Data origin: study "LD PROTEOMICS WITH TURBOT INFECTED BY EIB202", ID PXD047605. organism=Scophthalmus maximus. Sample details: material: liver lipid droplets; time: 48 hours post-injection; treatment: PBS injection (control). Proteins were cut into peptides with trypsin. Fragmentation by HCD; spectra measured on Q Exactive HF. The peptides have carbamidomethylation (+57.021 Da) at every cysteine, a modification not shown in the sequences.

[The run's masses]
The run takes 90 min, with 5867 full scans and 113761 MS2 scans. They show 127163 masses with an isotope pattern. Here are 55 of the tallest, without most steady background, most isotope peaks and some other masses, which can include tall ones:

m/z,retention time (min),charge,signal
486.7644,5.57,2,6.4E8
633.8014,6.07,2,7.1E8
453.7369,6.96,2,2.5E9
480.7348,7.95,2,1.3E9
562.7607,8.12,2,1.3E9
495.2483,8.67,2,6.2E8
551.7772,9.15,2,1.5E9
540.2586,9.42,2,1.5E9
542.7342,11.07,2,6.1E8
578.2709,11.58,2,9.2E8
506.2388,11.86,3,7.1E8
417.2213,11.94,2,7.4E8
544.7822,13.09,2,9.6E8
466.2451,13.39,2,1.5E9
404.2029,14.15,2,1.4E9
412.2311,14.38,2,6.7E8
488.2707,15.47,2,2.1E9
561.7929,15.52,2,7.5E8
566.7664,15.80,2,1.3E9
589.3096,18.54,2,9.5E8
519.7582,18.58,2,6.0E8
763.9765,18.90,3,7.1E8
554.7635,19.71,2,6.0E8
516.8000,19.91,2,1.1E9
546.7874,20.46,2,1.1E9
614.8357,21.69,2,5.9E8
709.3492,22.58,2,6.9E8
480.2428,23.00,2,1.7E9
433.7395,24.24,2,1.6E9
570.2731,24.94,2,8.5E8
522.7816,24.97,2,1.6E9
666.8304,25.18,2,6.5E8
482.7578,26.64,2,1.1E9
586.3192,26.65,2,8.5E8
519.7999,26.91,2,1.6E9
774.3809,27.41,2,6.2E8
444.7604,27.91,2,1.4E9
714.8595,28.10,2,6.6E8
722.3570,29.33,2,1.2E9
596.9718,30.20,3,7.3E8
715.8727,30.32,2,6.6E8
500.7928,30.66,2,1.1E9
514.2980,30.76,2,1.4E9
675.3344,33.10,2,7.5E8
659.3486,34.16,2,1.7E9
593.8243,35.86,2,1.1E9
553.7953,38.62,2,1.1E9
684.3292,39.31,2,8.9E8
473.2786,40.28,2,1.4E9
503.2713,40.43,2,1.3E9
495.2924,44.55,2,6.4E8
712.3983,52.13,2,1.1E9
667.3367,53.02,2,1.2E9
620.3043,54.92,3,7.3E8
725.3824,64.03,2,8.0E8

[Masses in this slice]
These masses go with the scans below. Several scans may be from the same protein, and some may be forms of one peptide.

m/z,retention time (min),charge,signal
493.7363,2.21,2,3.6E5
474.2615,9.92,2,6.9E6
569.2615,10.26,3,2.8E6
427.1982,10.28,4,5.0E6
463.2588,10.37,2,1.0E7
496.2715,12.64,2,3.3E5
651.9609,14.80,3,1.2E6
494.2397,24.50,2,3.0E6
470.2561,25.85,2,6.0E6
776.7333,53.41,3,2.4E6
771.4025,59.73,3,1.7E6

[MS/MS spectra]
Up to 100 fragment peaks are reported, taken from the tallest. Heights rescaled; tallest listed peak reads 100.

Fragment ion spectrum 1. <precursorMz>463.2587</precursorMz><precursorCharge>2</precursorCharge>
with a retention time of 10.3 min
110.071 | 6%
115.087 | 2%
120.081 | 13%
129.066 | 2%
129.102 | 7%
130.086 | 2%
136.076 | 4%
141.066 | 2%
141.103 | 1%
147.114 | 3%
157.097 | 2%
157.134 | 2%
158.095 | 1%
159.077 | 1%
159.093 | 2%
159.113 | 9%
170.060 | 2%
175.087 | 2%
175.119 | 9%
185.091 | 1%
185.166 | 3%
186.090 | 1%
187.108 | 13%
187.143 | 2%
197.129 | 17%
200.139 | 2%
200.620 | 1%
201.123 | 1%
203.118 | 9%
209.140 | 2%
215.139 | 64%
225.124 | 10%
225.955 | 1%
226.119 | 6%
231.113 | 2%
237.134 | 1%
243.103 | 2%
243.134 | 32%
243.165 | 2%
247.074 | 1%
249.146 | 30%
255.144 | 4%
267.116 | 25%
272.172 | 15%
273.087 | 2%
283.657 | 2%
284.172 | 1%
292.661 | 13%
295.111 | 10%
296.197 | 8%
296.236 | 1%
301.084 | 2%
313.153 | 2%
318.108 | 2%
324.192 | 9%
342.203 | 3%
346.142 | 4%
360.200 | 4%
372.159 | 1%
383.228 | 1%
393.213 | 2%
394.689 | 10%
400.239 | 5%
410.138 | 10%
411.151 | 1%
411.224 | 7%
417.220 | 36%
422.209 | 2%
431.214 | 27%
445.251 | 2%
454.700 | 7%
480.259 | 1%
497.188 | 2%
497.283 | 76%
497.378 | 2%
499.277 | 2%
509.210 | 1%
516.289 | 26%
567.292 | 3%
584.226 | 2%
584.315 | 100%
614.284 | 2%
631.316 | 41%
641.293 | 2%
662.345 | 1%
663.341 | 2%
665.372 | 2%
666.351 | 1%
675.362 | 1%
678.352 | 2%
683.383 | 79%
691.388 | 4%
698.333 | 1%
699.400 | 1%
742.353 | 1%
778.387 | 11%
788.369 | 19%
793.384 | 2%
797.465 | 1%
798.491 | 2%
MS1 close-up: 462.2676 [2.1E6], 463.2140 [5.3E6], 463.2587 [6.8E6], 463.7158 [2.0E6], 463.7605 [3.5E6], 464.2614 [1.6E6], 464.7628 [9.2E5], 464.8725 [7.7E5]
Possible identities:
1. ELVSPQPR - 0.98
Identified fragments: y1 = 175.119, y2 = 272.172, y4 = 497.283, y4++ = 249.146, y5 = 584.315, y5++ = 292.661, y6 = 683.383, b2 = 243.134, b3 = 342.203, y1-NH3 = 158.095, y2-NH3 = 255.144, y4-NH3 = 480.259, y5-NH3 = 567.292, y5-H2O++ = 283.657, y6-H2O = 665.372, y6-NH3 = 666.351, b2-H2O = 225.124, b3-H2O = 324.192, b4-H2O = 411.224, a2 = 215.139, int(SP-CO) = 157.097, int(VS-CO) = 159.113, int(SP) = 185.091, int(VS) = 187.108, int(PQ) = 226.119, int(SPQ) = 313.153
Likely also present: M(+15.99)FDVGGQR [z=2] - b2 = 295.111, y3 = 360.200, b3 = 410.138, y4 = 417.220, b4 = 509.210, y5 = 516.289, y6 = 631.316, y7 = 778.387

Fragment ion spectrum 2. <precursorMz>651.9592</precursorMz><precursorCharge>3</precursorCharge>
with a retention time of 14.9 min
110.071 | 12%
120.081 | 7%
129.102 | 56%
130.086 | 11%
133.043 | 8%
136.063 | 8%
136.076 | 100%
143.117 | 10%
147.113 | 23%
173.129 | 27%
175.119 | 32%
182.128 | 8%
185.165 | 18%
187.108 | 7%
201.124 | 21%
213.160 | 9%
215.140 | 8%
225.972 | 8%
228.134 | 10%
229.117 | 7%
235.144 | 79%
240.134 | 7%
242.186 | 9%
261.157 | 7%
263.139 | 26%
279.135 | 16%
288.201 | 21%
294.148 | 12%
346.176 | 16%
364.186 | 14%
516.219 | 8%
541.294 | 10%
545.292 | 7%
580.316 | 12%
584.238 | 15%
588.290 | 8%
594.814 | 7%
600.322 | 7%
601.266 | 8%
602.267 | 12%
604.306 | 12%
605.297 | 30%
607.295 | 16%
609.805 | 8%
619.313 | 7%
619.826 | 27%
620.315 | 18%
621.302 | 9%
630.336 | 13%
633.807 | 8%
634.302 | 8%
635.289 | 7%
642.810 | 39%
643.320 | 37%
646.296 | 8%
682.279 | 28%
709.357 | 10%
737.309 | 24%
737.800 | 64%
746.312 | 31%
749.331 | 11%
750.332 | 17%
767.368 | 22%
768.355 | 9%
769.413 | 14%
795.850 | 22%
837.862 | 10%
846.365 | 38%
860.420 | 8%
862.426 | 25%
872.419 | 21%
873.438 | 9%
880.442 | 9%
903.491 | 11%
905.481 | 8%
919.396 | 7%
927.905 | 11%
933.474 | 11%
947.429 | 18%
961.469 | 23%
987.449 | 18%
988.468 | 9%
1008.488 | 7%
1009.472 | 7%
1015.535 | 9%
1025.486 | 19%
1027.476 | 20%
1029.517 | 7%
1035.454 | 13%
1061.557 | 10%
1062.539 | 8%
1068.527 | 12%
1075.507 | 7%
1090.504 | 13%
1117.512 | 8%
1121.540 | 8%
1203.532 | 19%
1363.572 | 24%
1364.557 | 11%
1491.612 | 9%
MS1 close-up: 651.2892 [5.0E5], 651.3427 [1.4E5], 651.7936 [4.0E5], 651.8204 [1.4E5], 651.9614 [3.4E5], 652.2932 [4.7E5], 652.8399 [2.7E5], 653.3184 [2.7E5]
Possible identities:
1. VYTVQCSEDYENYKR - 0.99
Identified fragments: y1 = 175.119, y4 = 580.316, y5 = 709.357, y6 = 872.419, y7 = 987.449, y9 = 1203.532, y9++ = 602.267, y10 = 1363.572, y10++ = 682.279, y11 = 1491.612, y11++ = 746.312, y12++ = 795.850, y13++ = 846.365, y14++ = 927.905, b2 = 263.139, b3 = 364.186, y11-H2O++ = 737.309, y11-NH3++ = 737.800, y13-NH3++ = 837.862, y14-NH3++ = 919.396, b3-H2O = 346.176, a2 = 235.144, prec-NH3+++ = 646.296, imm C(cam) = 133.043, imm Y = 136.076

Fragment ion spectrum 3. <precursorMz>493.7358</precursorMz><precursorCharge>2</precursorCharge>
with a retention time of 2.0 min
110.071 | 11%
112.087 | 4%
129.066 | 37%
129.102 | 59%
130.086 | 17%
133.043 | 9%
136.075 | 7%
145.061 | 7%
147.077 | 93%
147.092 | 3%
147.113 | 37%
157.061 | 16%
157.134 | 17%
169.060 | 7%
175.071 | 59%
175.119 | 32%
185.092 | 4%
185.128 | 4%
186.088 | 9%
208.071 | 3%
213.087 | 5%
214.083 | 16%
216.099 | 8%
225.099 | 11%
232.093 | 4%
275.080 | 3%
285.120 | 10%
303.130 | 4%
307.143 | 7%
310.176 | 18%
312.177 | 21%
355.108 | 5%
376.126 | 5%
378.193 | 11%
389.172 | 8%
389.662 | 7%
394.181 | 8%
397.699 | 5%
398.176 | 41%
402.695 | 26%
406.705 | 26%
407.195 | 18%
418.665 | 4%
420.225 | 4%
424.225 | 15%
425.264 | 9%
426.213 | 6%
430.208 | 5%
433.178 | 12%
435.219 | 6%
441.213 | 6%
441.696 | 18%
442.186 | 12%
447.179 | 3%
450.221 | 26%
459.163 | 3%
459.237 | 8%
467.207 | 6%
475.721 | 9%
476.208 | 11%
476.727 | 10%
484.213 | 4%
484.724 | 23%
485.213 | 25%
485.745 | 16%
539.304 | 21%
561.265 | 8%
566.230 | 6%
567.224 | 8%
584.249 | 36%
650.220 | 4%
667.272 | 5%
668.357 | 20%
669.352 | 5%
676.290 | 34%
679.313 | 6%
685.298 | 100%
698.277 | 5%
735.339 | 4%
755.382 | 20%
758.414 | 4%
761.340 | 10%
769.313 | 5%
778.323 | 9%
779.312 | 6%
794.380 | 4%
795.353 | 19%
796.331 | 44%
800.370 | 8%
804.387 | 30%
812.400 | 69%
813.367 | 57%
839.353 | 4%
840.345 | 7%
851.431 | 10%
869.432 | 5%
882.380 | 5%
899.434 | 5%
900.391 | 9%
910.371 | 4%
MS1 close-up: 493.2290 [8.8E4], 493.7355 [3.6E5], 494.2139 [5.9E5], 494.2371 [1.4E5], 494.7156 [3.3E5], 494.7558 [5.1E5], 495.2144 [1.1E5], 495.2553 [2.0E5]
Possible identities:
1. SSGSENLHR - 0.99
Identified fragments: y1 = 175.119, y2 = 312.177, y3 = 425.264, y4 = 539.304, y5 = 668.357, y6 = 755.382, y6++ = 378.193, y7 = 812.400, y7++ = 406.705, y8 = 899.434, y8++ = 450.221, b2 = 175.071, b3 = 232.093, y7-H2O = 794.380, y7-H2O++ = 397.699, y8-H2O++ = 441.213, b2-H2O = 157.061, b3-H2O = 214.083, a2 = 147.077, prec-H2O++ = 484.724, imm H = 110.071, imm R-NH3 = 112.087

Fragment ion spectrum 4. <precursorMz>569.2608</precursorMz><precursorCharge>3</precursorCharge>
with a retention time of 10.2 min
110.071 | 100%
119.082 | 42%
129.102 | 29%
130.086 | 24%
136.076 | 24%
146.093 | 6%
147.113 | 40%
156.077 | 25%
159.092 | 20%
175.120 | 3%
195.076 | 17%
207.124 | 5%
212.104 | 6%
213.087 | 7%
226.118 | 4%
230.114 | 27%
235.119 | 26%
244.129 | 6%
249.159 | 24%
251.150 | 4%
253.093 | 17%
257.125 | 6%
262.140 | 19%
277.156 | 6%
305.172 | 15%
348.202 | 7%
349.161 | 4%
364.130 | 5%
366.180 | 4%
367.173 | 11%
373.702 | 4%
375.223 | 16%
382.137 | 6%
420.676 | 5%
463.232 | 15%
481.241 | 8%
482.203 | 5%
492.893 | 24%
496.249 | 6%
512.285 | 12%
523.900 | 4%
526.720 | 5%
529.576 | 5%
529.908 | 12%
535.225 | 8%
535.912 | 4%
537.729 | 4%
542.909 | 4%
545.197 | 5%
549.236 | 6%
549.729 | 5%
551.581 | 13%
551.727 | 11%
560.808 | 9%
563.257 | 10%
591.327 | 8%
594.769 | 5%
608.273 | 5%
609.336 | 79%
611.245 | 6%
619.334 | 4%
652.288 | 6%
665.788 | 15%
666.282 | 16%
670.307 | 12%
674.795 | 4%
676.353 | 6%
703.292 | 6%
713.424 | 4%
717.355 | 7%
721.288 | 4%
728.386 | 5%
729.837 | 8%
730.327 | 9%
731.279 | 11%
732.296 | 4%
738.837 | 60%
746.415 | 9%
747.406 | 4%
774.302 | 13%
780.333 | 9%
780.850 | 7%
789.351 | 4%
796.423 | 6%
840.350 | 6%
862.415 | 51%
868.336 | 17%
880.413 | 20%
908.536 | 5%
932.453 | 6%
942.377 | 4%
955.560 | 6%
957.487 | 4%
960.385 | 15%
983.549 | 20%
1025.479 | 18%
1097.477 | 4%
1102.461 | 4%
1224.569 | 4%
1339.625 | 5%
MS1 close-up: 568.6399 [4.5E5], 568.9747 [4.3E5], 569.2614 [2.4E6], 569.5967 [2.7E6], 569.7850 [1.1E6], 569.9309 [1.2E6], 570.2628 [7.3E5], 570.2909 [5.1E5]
Possible identities:
1. TQHDEYWHPHIDK - 0.99
Identified fragments: y1 = 147.113, y2 = 262.140, y3 = 375.223, y4 = 512.285, y5 = 609.336, y5++ = 305.172, y6++ = 373.702, y9 = 1224.569, y10 = 1339.625, y10++ = 670.307, y11++ = 738.837, y11+++ = 492.893, b2 = 230.114, b3 = 367.173, b4 = 482.203, b5 = 611.245, b6 = 774.302, b7 = 960.385, b10++ = 666.282, b12++ = 780.333, y1-H2O = 129.102, y1-NH3 = 130.086, y2-H2O = 244.129, y5-H2O = 591.327, y6-H2O = 728.386, y11-H2O++ = 729.837, y11-NH3++ = 730.327, b2-H2O = 212.104, b2-NH3 = 213.087, b3-H2O = 349.161, b7-H2O = 942.377, prec-H2O+++ = 563.257, int(HP-CO) = 207.124, int(HP) = 235.119, int(HI) = 251.150, int(HD) = 253.093, int(PHI) = 348.202, int(HID) = 366.180, int(HDE) = 382.137, int(PHID) = 463.232, int(HDEY) = 545.197, imm H = 110.071, imm Y = 136.076, imm W = 159.092

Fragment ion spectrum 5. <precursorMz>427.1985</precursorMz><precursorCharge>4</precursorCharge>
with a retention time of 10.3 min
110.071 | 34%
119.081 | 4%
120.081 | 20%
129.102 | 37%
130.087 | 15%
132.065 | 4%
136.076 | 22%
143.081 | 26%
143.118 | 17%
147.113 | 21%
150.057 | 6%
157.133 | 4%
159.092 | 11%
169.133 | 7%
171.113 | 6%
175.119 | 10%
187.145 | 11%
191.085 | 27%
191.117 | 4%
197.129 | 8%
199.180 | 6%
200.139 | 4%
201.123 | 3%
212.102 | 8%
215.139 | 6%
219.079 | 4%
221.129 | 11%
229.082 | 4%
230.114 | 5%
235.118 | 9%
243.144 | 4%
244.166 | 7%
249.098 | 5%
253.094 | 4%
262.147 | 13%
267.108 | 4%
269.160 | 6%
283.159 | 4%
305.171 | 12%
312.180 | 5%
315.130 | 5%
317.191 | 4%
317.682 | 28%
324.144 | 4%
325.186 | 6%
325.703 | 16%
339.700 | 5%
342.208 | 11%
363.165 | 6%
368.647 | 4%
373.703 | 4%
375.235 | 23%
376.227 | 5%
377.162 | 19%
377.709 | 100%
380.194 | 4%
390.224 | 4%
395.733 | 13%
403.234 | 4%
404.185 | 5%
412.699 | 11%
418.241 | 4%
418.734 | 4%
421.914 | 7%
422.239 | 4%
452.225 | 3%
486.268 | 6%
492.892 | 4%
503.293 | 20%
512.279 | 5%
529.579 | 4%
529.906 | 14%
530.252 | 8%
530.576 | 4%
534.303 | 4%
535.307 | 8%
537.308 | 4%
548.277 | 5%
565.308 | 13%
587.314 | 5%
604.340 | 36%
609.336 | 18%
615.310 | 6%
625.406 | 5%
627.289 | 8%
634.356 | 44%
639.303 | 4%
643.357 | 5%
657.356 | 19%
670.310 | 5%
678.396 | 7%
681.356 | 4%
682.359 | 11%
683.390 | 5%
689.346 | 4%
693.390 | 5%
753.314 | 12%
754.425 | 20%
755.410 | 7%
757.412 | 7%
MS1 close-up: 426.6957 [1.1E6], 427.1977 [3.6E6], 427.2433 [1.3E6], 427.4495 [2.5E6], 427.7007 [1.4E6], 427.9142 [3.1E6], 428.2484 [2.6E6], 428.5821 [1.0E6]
The same neutral mass as scan 4, at another charge and at about the same time. The peaks in common include that scan's b2, y1, y4, y5, y5++, y6++, y10++ and y11+++.
Possible identities:
1. TQHDEYWHPHIDK - 0.99
Identified fragments: y1 = 147.113, y4 = 512.279, y5 = 609.336, y5++ = 305.171, y6++ = 373.703, y8++ = 548.277, y10++ = 670.310, y11+++ = 492.892, b2 = 230.114, y1-H2O = 129.102, y1-NH3 = 130.087, b2-H2O = 212.102, imm H = 110.071, imm Y = 136.076, imm W = 159.092
Likely also present: GKHELITQLSR [z=3] - y1 = 175.119, y3 = 375.235, b4 = 452.225, y4 = 503.293, b5 = 565.308, y5 = 604.340, b6 = 678.396

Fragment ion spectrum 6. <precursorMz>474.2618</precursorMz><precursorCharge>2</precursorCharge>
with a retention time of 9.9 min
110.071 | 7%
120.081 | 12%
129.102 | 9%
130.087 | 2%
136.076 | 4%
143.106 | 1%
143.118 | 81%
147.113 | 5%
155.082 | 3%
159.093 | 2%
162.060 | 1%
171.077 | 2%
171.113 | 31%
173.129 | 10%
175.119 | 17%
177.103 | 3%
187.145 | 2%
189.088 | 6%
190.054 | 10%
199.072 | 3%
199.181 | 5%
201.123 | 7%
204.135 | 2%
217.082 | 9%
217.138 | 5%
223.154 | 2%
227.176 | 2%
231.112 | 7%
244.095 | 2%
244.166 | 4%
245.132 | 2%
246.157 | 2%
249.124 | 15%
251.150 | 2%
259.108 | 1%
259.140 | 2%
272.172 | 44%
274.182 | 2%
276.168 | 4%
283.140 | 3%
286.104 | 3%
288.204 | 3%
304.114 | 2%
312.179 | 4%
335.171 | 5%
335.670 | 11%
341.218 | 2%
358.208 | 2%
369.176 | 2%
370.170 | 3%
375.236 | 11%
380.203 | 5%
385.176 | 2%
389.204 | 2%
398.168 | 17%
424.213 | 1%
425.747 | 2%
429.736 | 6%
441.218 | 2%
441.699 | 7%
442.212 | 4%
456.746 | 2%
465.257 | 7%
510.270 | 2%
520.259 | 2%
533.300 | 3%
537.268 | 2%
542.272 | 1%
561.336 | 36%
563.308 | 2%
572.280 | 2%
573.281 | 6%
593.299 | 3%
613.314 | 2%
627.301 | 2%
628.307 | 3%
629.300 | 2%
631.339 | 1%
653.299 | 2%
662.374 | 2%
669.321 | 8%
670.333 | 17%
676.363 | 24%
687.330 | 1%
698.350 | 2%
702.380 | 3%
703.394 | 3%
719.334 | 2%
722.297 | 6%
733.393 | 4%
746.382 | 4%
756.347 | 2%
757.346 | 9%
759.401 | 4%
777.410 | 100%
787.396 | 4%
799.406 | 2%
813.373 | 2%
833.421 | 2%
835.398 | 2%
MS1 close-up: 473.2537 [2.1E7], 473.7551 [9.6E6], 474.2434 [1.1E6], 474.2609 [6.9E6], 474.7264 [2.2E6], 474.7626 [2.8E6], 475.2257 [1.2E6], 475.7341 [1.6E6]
Possible identities:
1. AVTDSVVTR - 0.90
Identified fragments: y1 = 175.119, y2 = 276.168, y3 = 375.236, y5 = 561.336, y6 = 676.363, y7 = 777.410, b2 = 171.113, y2-NH3 = 259.140, y3-NH3 = 358.208, y7-H2O = 759.401, y7-H2O++ = 380.203, y8-H2O++ = 429.736, b4-H2O = 369.176, a2 = 143.118, a3 = 244.166, prec-H2O++ = 465.257, int(VT-CO) = 173.129, int(TD-CO) = 189.088, int(TD-H2O) = 199.072, int(VT) = 201.123, int(TD) = 217.082, int(TDS-H2O) = 286.104, int(TDS) = 304.114

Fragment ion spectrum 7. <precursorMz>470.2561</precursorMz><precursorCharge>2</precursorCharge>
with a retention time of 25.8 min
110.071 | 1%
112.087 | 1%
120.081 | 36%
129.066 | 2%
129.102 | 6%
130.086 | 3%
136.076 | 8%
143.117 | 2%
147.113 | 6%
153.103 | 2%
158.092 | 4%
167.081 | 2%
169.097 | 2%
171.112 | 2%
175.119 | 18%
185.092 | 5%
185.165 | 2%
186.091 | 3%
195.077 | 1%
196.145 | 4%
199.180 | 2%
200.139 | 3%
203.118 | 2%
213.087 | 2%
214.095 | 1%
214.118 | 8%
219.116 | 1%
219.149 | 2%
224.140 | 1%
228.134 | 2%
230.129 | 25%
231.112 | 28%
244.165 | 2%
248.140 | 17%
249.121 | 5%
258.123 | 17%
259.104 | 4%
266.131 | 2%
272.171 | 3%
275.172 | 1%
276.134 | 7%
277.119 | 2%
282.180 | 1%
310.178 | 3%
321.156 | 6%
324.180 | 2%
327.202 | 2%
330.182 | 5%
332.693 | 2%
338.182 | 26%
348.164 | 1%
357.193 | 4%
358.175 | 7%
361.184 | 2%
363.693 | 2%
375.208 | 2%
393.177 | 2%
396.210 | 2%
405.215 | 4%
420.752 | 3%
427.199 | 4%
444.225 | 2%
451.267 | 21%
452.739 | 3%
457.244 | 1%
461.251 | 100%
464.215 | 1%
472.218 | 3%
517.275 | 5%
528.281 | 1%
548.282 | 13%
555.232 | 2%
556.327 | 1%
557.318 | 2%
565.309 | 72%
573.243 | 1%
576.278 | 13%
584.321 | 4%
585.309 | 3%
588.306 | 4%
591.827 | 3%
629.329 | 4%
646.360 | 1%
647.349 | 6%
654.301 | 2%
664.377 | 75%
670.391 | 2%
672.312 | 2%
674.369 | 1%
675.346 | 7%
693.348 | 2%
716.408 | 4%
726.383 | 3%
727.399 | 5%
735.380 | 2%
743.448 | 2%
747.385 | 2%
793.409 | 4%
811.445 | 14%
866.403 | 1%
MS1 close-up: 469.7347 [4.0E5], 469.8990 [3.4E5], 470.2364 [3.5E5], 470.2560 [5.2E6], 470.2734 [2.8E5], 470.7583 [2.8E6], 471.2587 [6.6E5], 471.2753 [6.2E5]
Possible identities:
1. QFVNIYR - 0.95
Identified fragments: y1 = 175.119, y2 = 338.182, y3 = 451.267, y4 = 565.309, y5 = 664.377, y5++ = 332.693, y6 = 811.445, b2 = 276.134, y1-NH3 = 158.092, y2-NH3 = 321.156, y4-NH3 = 548.282, y5-NH3 = 647.349, y5-NH3++ = 324.180, b2-H2O = 258.123, b3-H2O = 357.193, b3-NH3 = 358.175, b4-NH3 = 472.218, b5-H2O = 584.321, b5-NH3 = 585.309, b6-H2O = 747.385, a2 = 248.140, prec-H2O++ = 461.251, int(NI-CO) = 200.139, int(VN) = 214.118, int(NI) = 228.134, int(VNI) = 327.202, int(FVN) = 361.184, imm R-NH3 = 112.087, imm F = 120.081, imm Y = 136.076

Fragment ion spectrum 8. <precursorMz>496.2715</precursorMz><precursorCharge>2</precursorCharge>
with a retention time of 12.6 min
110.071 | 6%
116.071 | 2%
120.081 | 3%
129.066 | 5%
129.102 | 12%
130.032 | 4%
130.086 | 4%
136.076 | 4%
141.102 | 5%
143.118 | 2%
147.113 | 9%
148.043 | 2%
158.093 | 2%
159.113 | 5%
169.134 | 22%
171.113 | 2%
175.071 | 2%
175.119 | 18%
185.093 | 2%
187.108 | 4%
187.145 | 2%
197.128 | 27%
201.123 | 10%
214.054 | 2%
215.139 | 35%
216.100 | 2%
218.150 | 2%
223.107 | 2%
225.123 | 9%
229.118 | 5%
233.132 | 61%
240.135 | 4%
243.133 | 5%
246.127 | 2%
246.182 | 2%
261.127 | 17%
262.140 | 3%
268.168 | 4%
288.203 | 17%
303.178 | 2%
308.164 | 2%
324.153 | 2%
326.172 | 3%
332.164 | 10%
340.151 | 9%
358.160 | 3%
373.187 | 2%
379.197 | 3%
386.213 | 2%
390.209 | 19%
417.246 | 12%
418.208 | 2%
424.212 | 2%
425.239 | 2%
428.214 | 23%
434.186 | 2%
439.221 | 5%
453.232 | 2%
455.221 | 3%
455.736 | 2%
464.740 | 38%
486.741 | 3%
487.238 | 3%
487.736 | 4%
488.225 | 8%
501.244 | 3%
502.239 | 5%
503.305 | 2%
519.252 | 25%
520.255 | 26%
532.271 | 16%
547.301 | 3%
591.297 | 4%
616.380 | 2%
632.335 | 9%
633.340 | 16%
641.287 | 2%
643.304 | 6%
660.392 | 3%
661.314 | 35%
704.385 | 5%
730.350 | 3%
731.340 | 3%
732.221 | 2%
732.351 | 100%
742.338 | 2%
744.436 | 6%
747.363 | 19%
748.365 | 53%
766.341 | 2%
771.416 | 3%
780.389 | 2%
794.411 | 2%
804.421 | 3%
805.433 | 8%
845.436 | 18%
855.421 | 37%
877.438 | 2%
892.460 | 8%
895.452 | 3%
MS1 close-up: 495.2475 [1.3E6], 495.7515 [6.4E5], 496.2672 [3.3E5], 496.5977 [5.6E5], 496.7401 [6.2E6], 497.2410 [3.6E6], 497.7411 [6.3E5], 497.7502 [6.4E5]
Possible identities:
1. VSTLEDTVK - 0.90
Identified fragments: y1 = 147.113, y2 = 246.182, y5 = 591.297, y6 = 704.385, y7 = 805.433, y8 = 892.460, b2 = 187.108, y1-H2O = 129.102, y1-NH3 = 130.086, a2 = 159.113
Likely also present: M(+15.99)LAEDELR [z=2] - y1 = 175.119, b2 = 261.127, y2 = 288.203, b3 = 332.164, y3 = 417.246, y4 = 532.271, y5 = 661.314, y6 = 732.351, y7 = 845.436

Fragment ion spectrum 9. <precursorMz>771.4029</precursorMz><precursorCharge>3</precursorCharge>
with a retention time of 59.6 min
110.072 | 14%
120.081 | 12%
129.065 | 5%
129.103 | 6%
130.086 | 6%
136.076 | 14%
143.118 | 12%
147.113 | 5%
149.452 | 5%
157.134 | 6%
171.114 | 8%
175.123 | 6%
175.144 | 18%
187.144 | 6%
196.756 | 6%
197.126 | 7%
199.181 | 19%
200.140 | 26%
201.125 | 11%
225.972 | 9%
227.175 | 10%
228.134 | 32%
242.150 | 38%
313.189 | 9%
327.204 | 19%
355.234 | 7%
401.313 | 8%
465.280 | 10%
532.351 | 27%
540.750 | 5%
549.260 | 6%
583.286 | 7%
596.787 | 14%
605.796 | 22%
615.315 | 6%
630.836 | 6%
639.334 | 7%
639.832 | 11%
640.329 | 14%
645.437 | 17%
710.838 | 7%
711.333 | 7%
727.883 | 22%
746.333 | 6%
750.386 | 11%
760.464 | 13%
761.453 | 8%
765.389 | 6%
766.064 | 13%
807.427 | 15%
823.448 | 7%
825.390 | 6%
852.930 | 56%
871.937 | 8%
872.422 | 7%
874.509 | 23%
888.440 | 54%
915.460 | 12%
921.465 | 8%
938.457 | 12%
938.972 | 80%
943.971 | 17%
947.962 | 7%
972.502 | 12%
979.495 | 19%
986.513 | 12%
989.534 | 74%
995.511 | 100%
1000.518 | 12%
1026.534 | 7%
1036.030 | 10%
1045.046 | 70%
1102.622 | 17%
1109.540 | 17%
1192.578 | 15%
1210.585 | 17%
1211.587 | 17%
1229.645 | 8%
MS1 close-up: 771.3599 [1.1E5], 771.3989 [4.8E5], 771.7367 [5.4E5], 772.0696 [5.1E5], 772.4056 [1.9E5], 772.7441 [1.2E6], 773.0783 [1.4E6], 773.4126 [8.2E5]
Possible identities:
1. GLALAGSEGGASILDLHSGALSMGK - 0.90
Identified fragments: y1 = 147.113, y8 = 750.386, y10 = 1000.518, y17++ = 807.427, y18++ = 871.937, y19++ = 915.460, y20++ = 943.971, y21++ = 979.495, y22++ = 1036.030, b2 = 171.114, b3 = 242.150, b4 = 355.234, b22++ = 989.534, y1-H2O = 129.103, y1-NH3 = 130.086, b6-H2O = 465.280, a2 = 143.118, prec-H2O+++ = 765.389, int(ALAG) = 313.189, imm H = 110.072

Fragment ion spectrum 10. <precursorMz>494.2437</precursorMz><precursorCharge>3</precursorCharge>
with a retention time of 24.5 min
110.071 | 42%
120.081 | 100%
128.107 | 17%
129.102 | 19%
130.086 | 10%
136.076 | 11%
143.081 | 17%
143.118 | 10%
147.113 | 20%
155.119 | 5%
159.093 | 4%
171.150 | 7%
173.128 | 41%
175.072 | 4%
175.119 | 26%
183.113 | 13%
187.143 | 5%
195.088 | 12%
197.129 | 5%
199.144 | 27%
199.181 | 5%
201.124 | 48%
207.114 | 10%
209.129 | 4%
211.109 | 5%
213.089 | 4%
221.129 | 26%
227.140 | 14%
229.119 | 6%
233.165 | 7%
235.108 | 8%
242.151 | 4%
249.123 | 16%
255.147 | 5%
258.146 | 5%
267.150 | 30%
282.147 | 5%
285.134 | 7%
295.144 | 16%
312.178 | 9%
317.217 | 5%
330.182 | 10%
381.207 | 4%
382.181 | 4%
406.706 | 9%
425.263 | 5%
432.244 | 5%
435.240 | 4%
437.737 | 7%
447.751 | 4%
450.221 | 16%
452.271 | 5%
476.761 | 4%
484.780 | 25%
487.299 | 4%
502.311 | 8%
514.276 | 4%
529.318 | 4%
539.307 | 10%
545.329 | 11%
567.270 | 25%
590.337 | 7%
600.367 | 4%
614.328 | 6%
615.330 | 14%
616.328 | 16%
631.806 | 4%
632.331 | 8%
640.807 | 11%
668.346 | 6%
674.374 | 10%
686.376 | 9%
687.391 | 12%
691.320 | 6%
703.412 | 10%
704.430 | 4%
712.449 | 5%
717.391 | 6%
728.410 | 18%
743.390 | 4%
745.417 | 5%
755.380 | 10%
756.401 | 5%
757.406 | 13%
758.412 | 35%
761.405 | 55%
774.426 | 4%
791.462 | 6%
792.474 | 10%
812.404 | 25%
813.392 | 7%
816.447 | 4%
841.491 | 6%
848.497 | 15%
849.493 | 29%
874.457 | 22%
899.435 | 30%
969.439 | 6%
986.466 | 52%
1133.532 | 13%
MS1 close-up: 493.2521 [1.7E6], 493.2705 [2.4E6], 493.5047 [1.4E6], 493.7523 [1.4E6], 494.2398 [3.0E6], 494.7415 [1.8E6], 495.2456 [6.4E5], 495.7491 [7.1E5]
Against scan 3, this peptide measures about 494.25 Da heavier. Shared peaks include scan 3's y3, y4, y5, y6, y7, y7++, y8 and y8++.
Possible identities:
1. VTFFSSGSENLHR - 0.99
Identified fragments: y1 = 175.119, y2 = 312.178, y3 = 425.263, y4 = 539.307, y5 = 668.346, y6 = 755.380, y7 = 812.404, y7++ = 406.706, y8 = 899.435, y8++ = 450.221, y9 = 986.466, y10 = 1133.532, y10++ = 567.270, y11++ = 640.807, b2 = 201.124, y9-NH3 = 969.439, y11-H2O++ = 631.806, b2-H2O = 183.113, b3-H2O = 330.182, a2 = 173.128, imm H = 110.071, imm F = 120.081

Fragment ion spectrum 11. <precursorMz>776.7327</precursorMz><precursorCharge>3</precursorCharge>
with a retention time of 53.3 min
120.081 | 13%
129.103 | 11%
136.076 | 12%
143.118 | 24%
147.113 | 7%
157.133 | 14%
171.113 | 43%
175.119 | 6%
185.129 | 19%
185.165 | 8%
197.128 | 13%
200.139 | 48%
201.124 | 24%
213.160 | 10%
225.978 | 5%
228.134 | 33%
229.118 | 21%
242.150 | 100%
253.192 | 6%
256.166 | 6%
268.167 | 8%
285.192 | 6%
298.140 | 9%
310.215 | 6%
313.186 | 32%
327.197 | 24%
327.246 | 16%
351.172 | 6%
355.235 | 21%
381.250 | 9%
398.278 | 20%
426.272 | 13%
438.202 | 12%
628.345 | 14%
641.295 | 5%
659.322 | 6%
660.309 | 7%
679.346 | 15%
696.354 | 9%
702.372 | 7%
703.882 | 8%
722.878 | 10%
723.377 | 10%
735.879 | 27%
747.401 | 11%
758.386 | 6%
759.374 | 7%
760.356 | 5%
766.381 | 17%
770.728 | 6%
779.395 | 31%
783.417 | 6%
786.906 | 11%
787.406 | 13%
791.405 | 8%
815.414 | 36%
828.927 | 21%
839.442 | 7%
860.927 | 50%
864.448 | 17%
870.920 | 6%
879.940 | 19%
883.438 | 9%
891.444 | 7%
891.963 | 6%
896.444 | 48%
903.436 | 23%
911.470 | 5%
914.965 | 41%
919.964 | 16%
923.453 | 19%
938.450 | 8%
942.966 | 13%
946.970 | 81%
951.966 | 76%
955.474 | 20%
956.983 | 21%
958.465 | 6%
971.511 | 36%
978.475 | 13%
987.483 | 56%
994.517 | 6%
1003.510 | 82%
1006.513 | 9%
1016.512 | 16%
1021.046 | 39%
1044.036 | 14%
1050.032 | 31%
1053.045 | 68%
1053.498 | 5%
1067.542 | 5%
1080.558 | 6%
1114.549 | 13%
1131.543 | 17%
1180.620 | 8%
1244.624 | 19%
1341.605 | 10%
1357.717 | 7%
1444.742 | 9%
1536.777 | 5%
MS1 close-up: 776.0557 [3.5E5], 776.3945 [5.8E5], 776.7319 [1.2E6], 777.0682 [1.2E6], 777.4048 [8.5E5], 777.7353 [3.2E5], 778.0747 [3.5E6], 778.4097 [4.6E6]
Compared with scan 9, the neutral mass is about 15.99 Da heavier. Shared peaks include that scan's b2, b3, b4 and y1. Shifted by that mass, divided by the ion's charge: scan 9's y8 to 766.381, y10 to 1016.512, y17++ to 815.414, y18++ to 879.940, y19++ to 923.453.
Possible identities:
1. GLALAGSEGGASILDLHSGALSM(+15.99)GK - 0.99
Identified fragments: y1 = 147.113, y3 = 351.172, y4 = 438.202, y7 = 679.346, y8 = 766.381, y9 = 903.436, y10 = 1016.512, y11 = 1131.543, y12 = 1244.624, y13 = 1357.717, y14 = 1444.742, y14++ = 722.878, y15++ = 758.386, y16++ = 786.906, y17++ = 815.414, y18++ = 879.940, y19++ = 923.453, y20++ = 951.966, y21++ = 987.483, y22++ = 1044.036, y22+++ = 696.354, b2 = 171.113, b3 = 242.150, b4 = 355.235, b5 = 426.272, y1-H2O = 129.103, y9-CH4SO = 839.442, y11-CH4SO = 1067.542, y17-CH4SO++ = 783.417, y20-CH4SO++ = 919.964, y20-H2O++ = 942.966, y21-H2O++ = 978.475, a2 = 143.118, a5 = 398.278, prec-H2O+++ = 770.728, int(ALA) = 256.166, int(ALAG) = 313.186, y14++ iso1 = 723.377, y16++ iso1 = 787.406

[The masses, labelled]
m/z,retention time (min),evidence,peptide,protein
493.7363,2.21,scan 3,SSGSENLHR,OGFOD3
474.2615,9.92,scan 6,AVTDSVVTR,OGFOD3
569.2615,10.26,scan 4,TQHDEYWHPHIDK,OGFOD3
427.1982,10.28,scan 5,TQHDEYWHPHIDK,OGFOD3
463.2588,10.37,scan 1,ELVSPQPR,OGFOD3
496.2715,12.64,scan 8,VSTLEDTVK,TRAF6
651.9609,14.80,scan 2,VYTVQCSEDYENYKR,OGFOD3
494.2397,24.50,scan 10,VTFFSSGSENLHR,OGFOD3
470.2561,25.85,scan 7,QFVNIYR,OGFOD3
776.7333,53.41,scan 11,GLALAGSEGGASILDLHSGALSM(+15.99)GK,OGFOD3
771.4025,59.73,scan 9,GLALAGSEGGASILDLHSGALSMGK,OGFOD3

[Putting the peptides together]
- Scans 1, 2, 3, 4, 5, 6, 7, 9, 10 and 11: 8 peptides of 2-oxoglutarate and iron dependent oxygenase domain containing 3 (OGFOD3, A0A6A4S3J8). These scans cover residues 95-117, 129-137, 150-181, 239-251 and 295-307 of its 337 residues.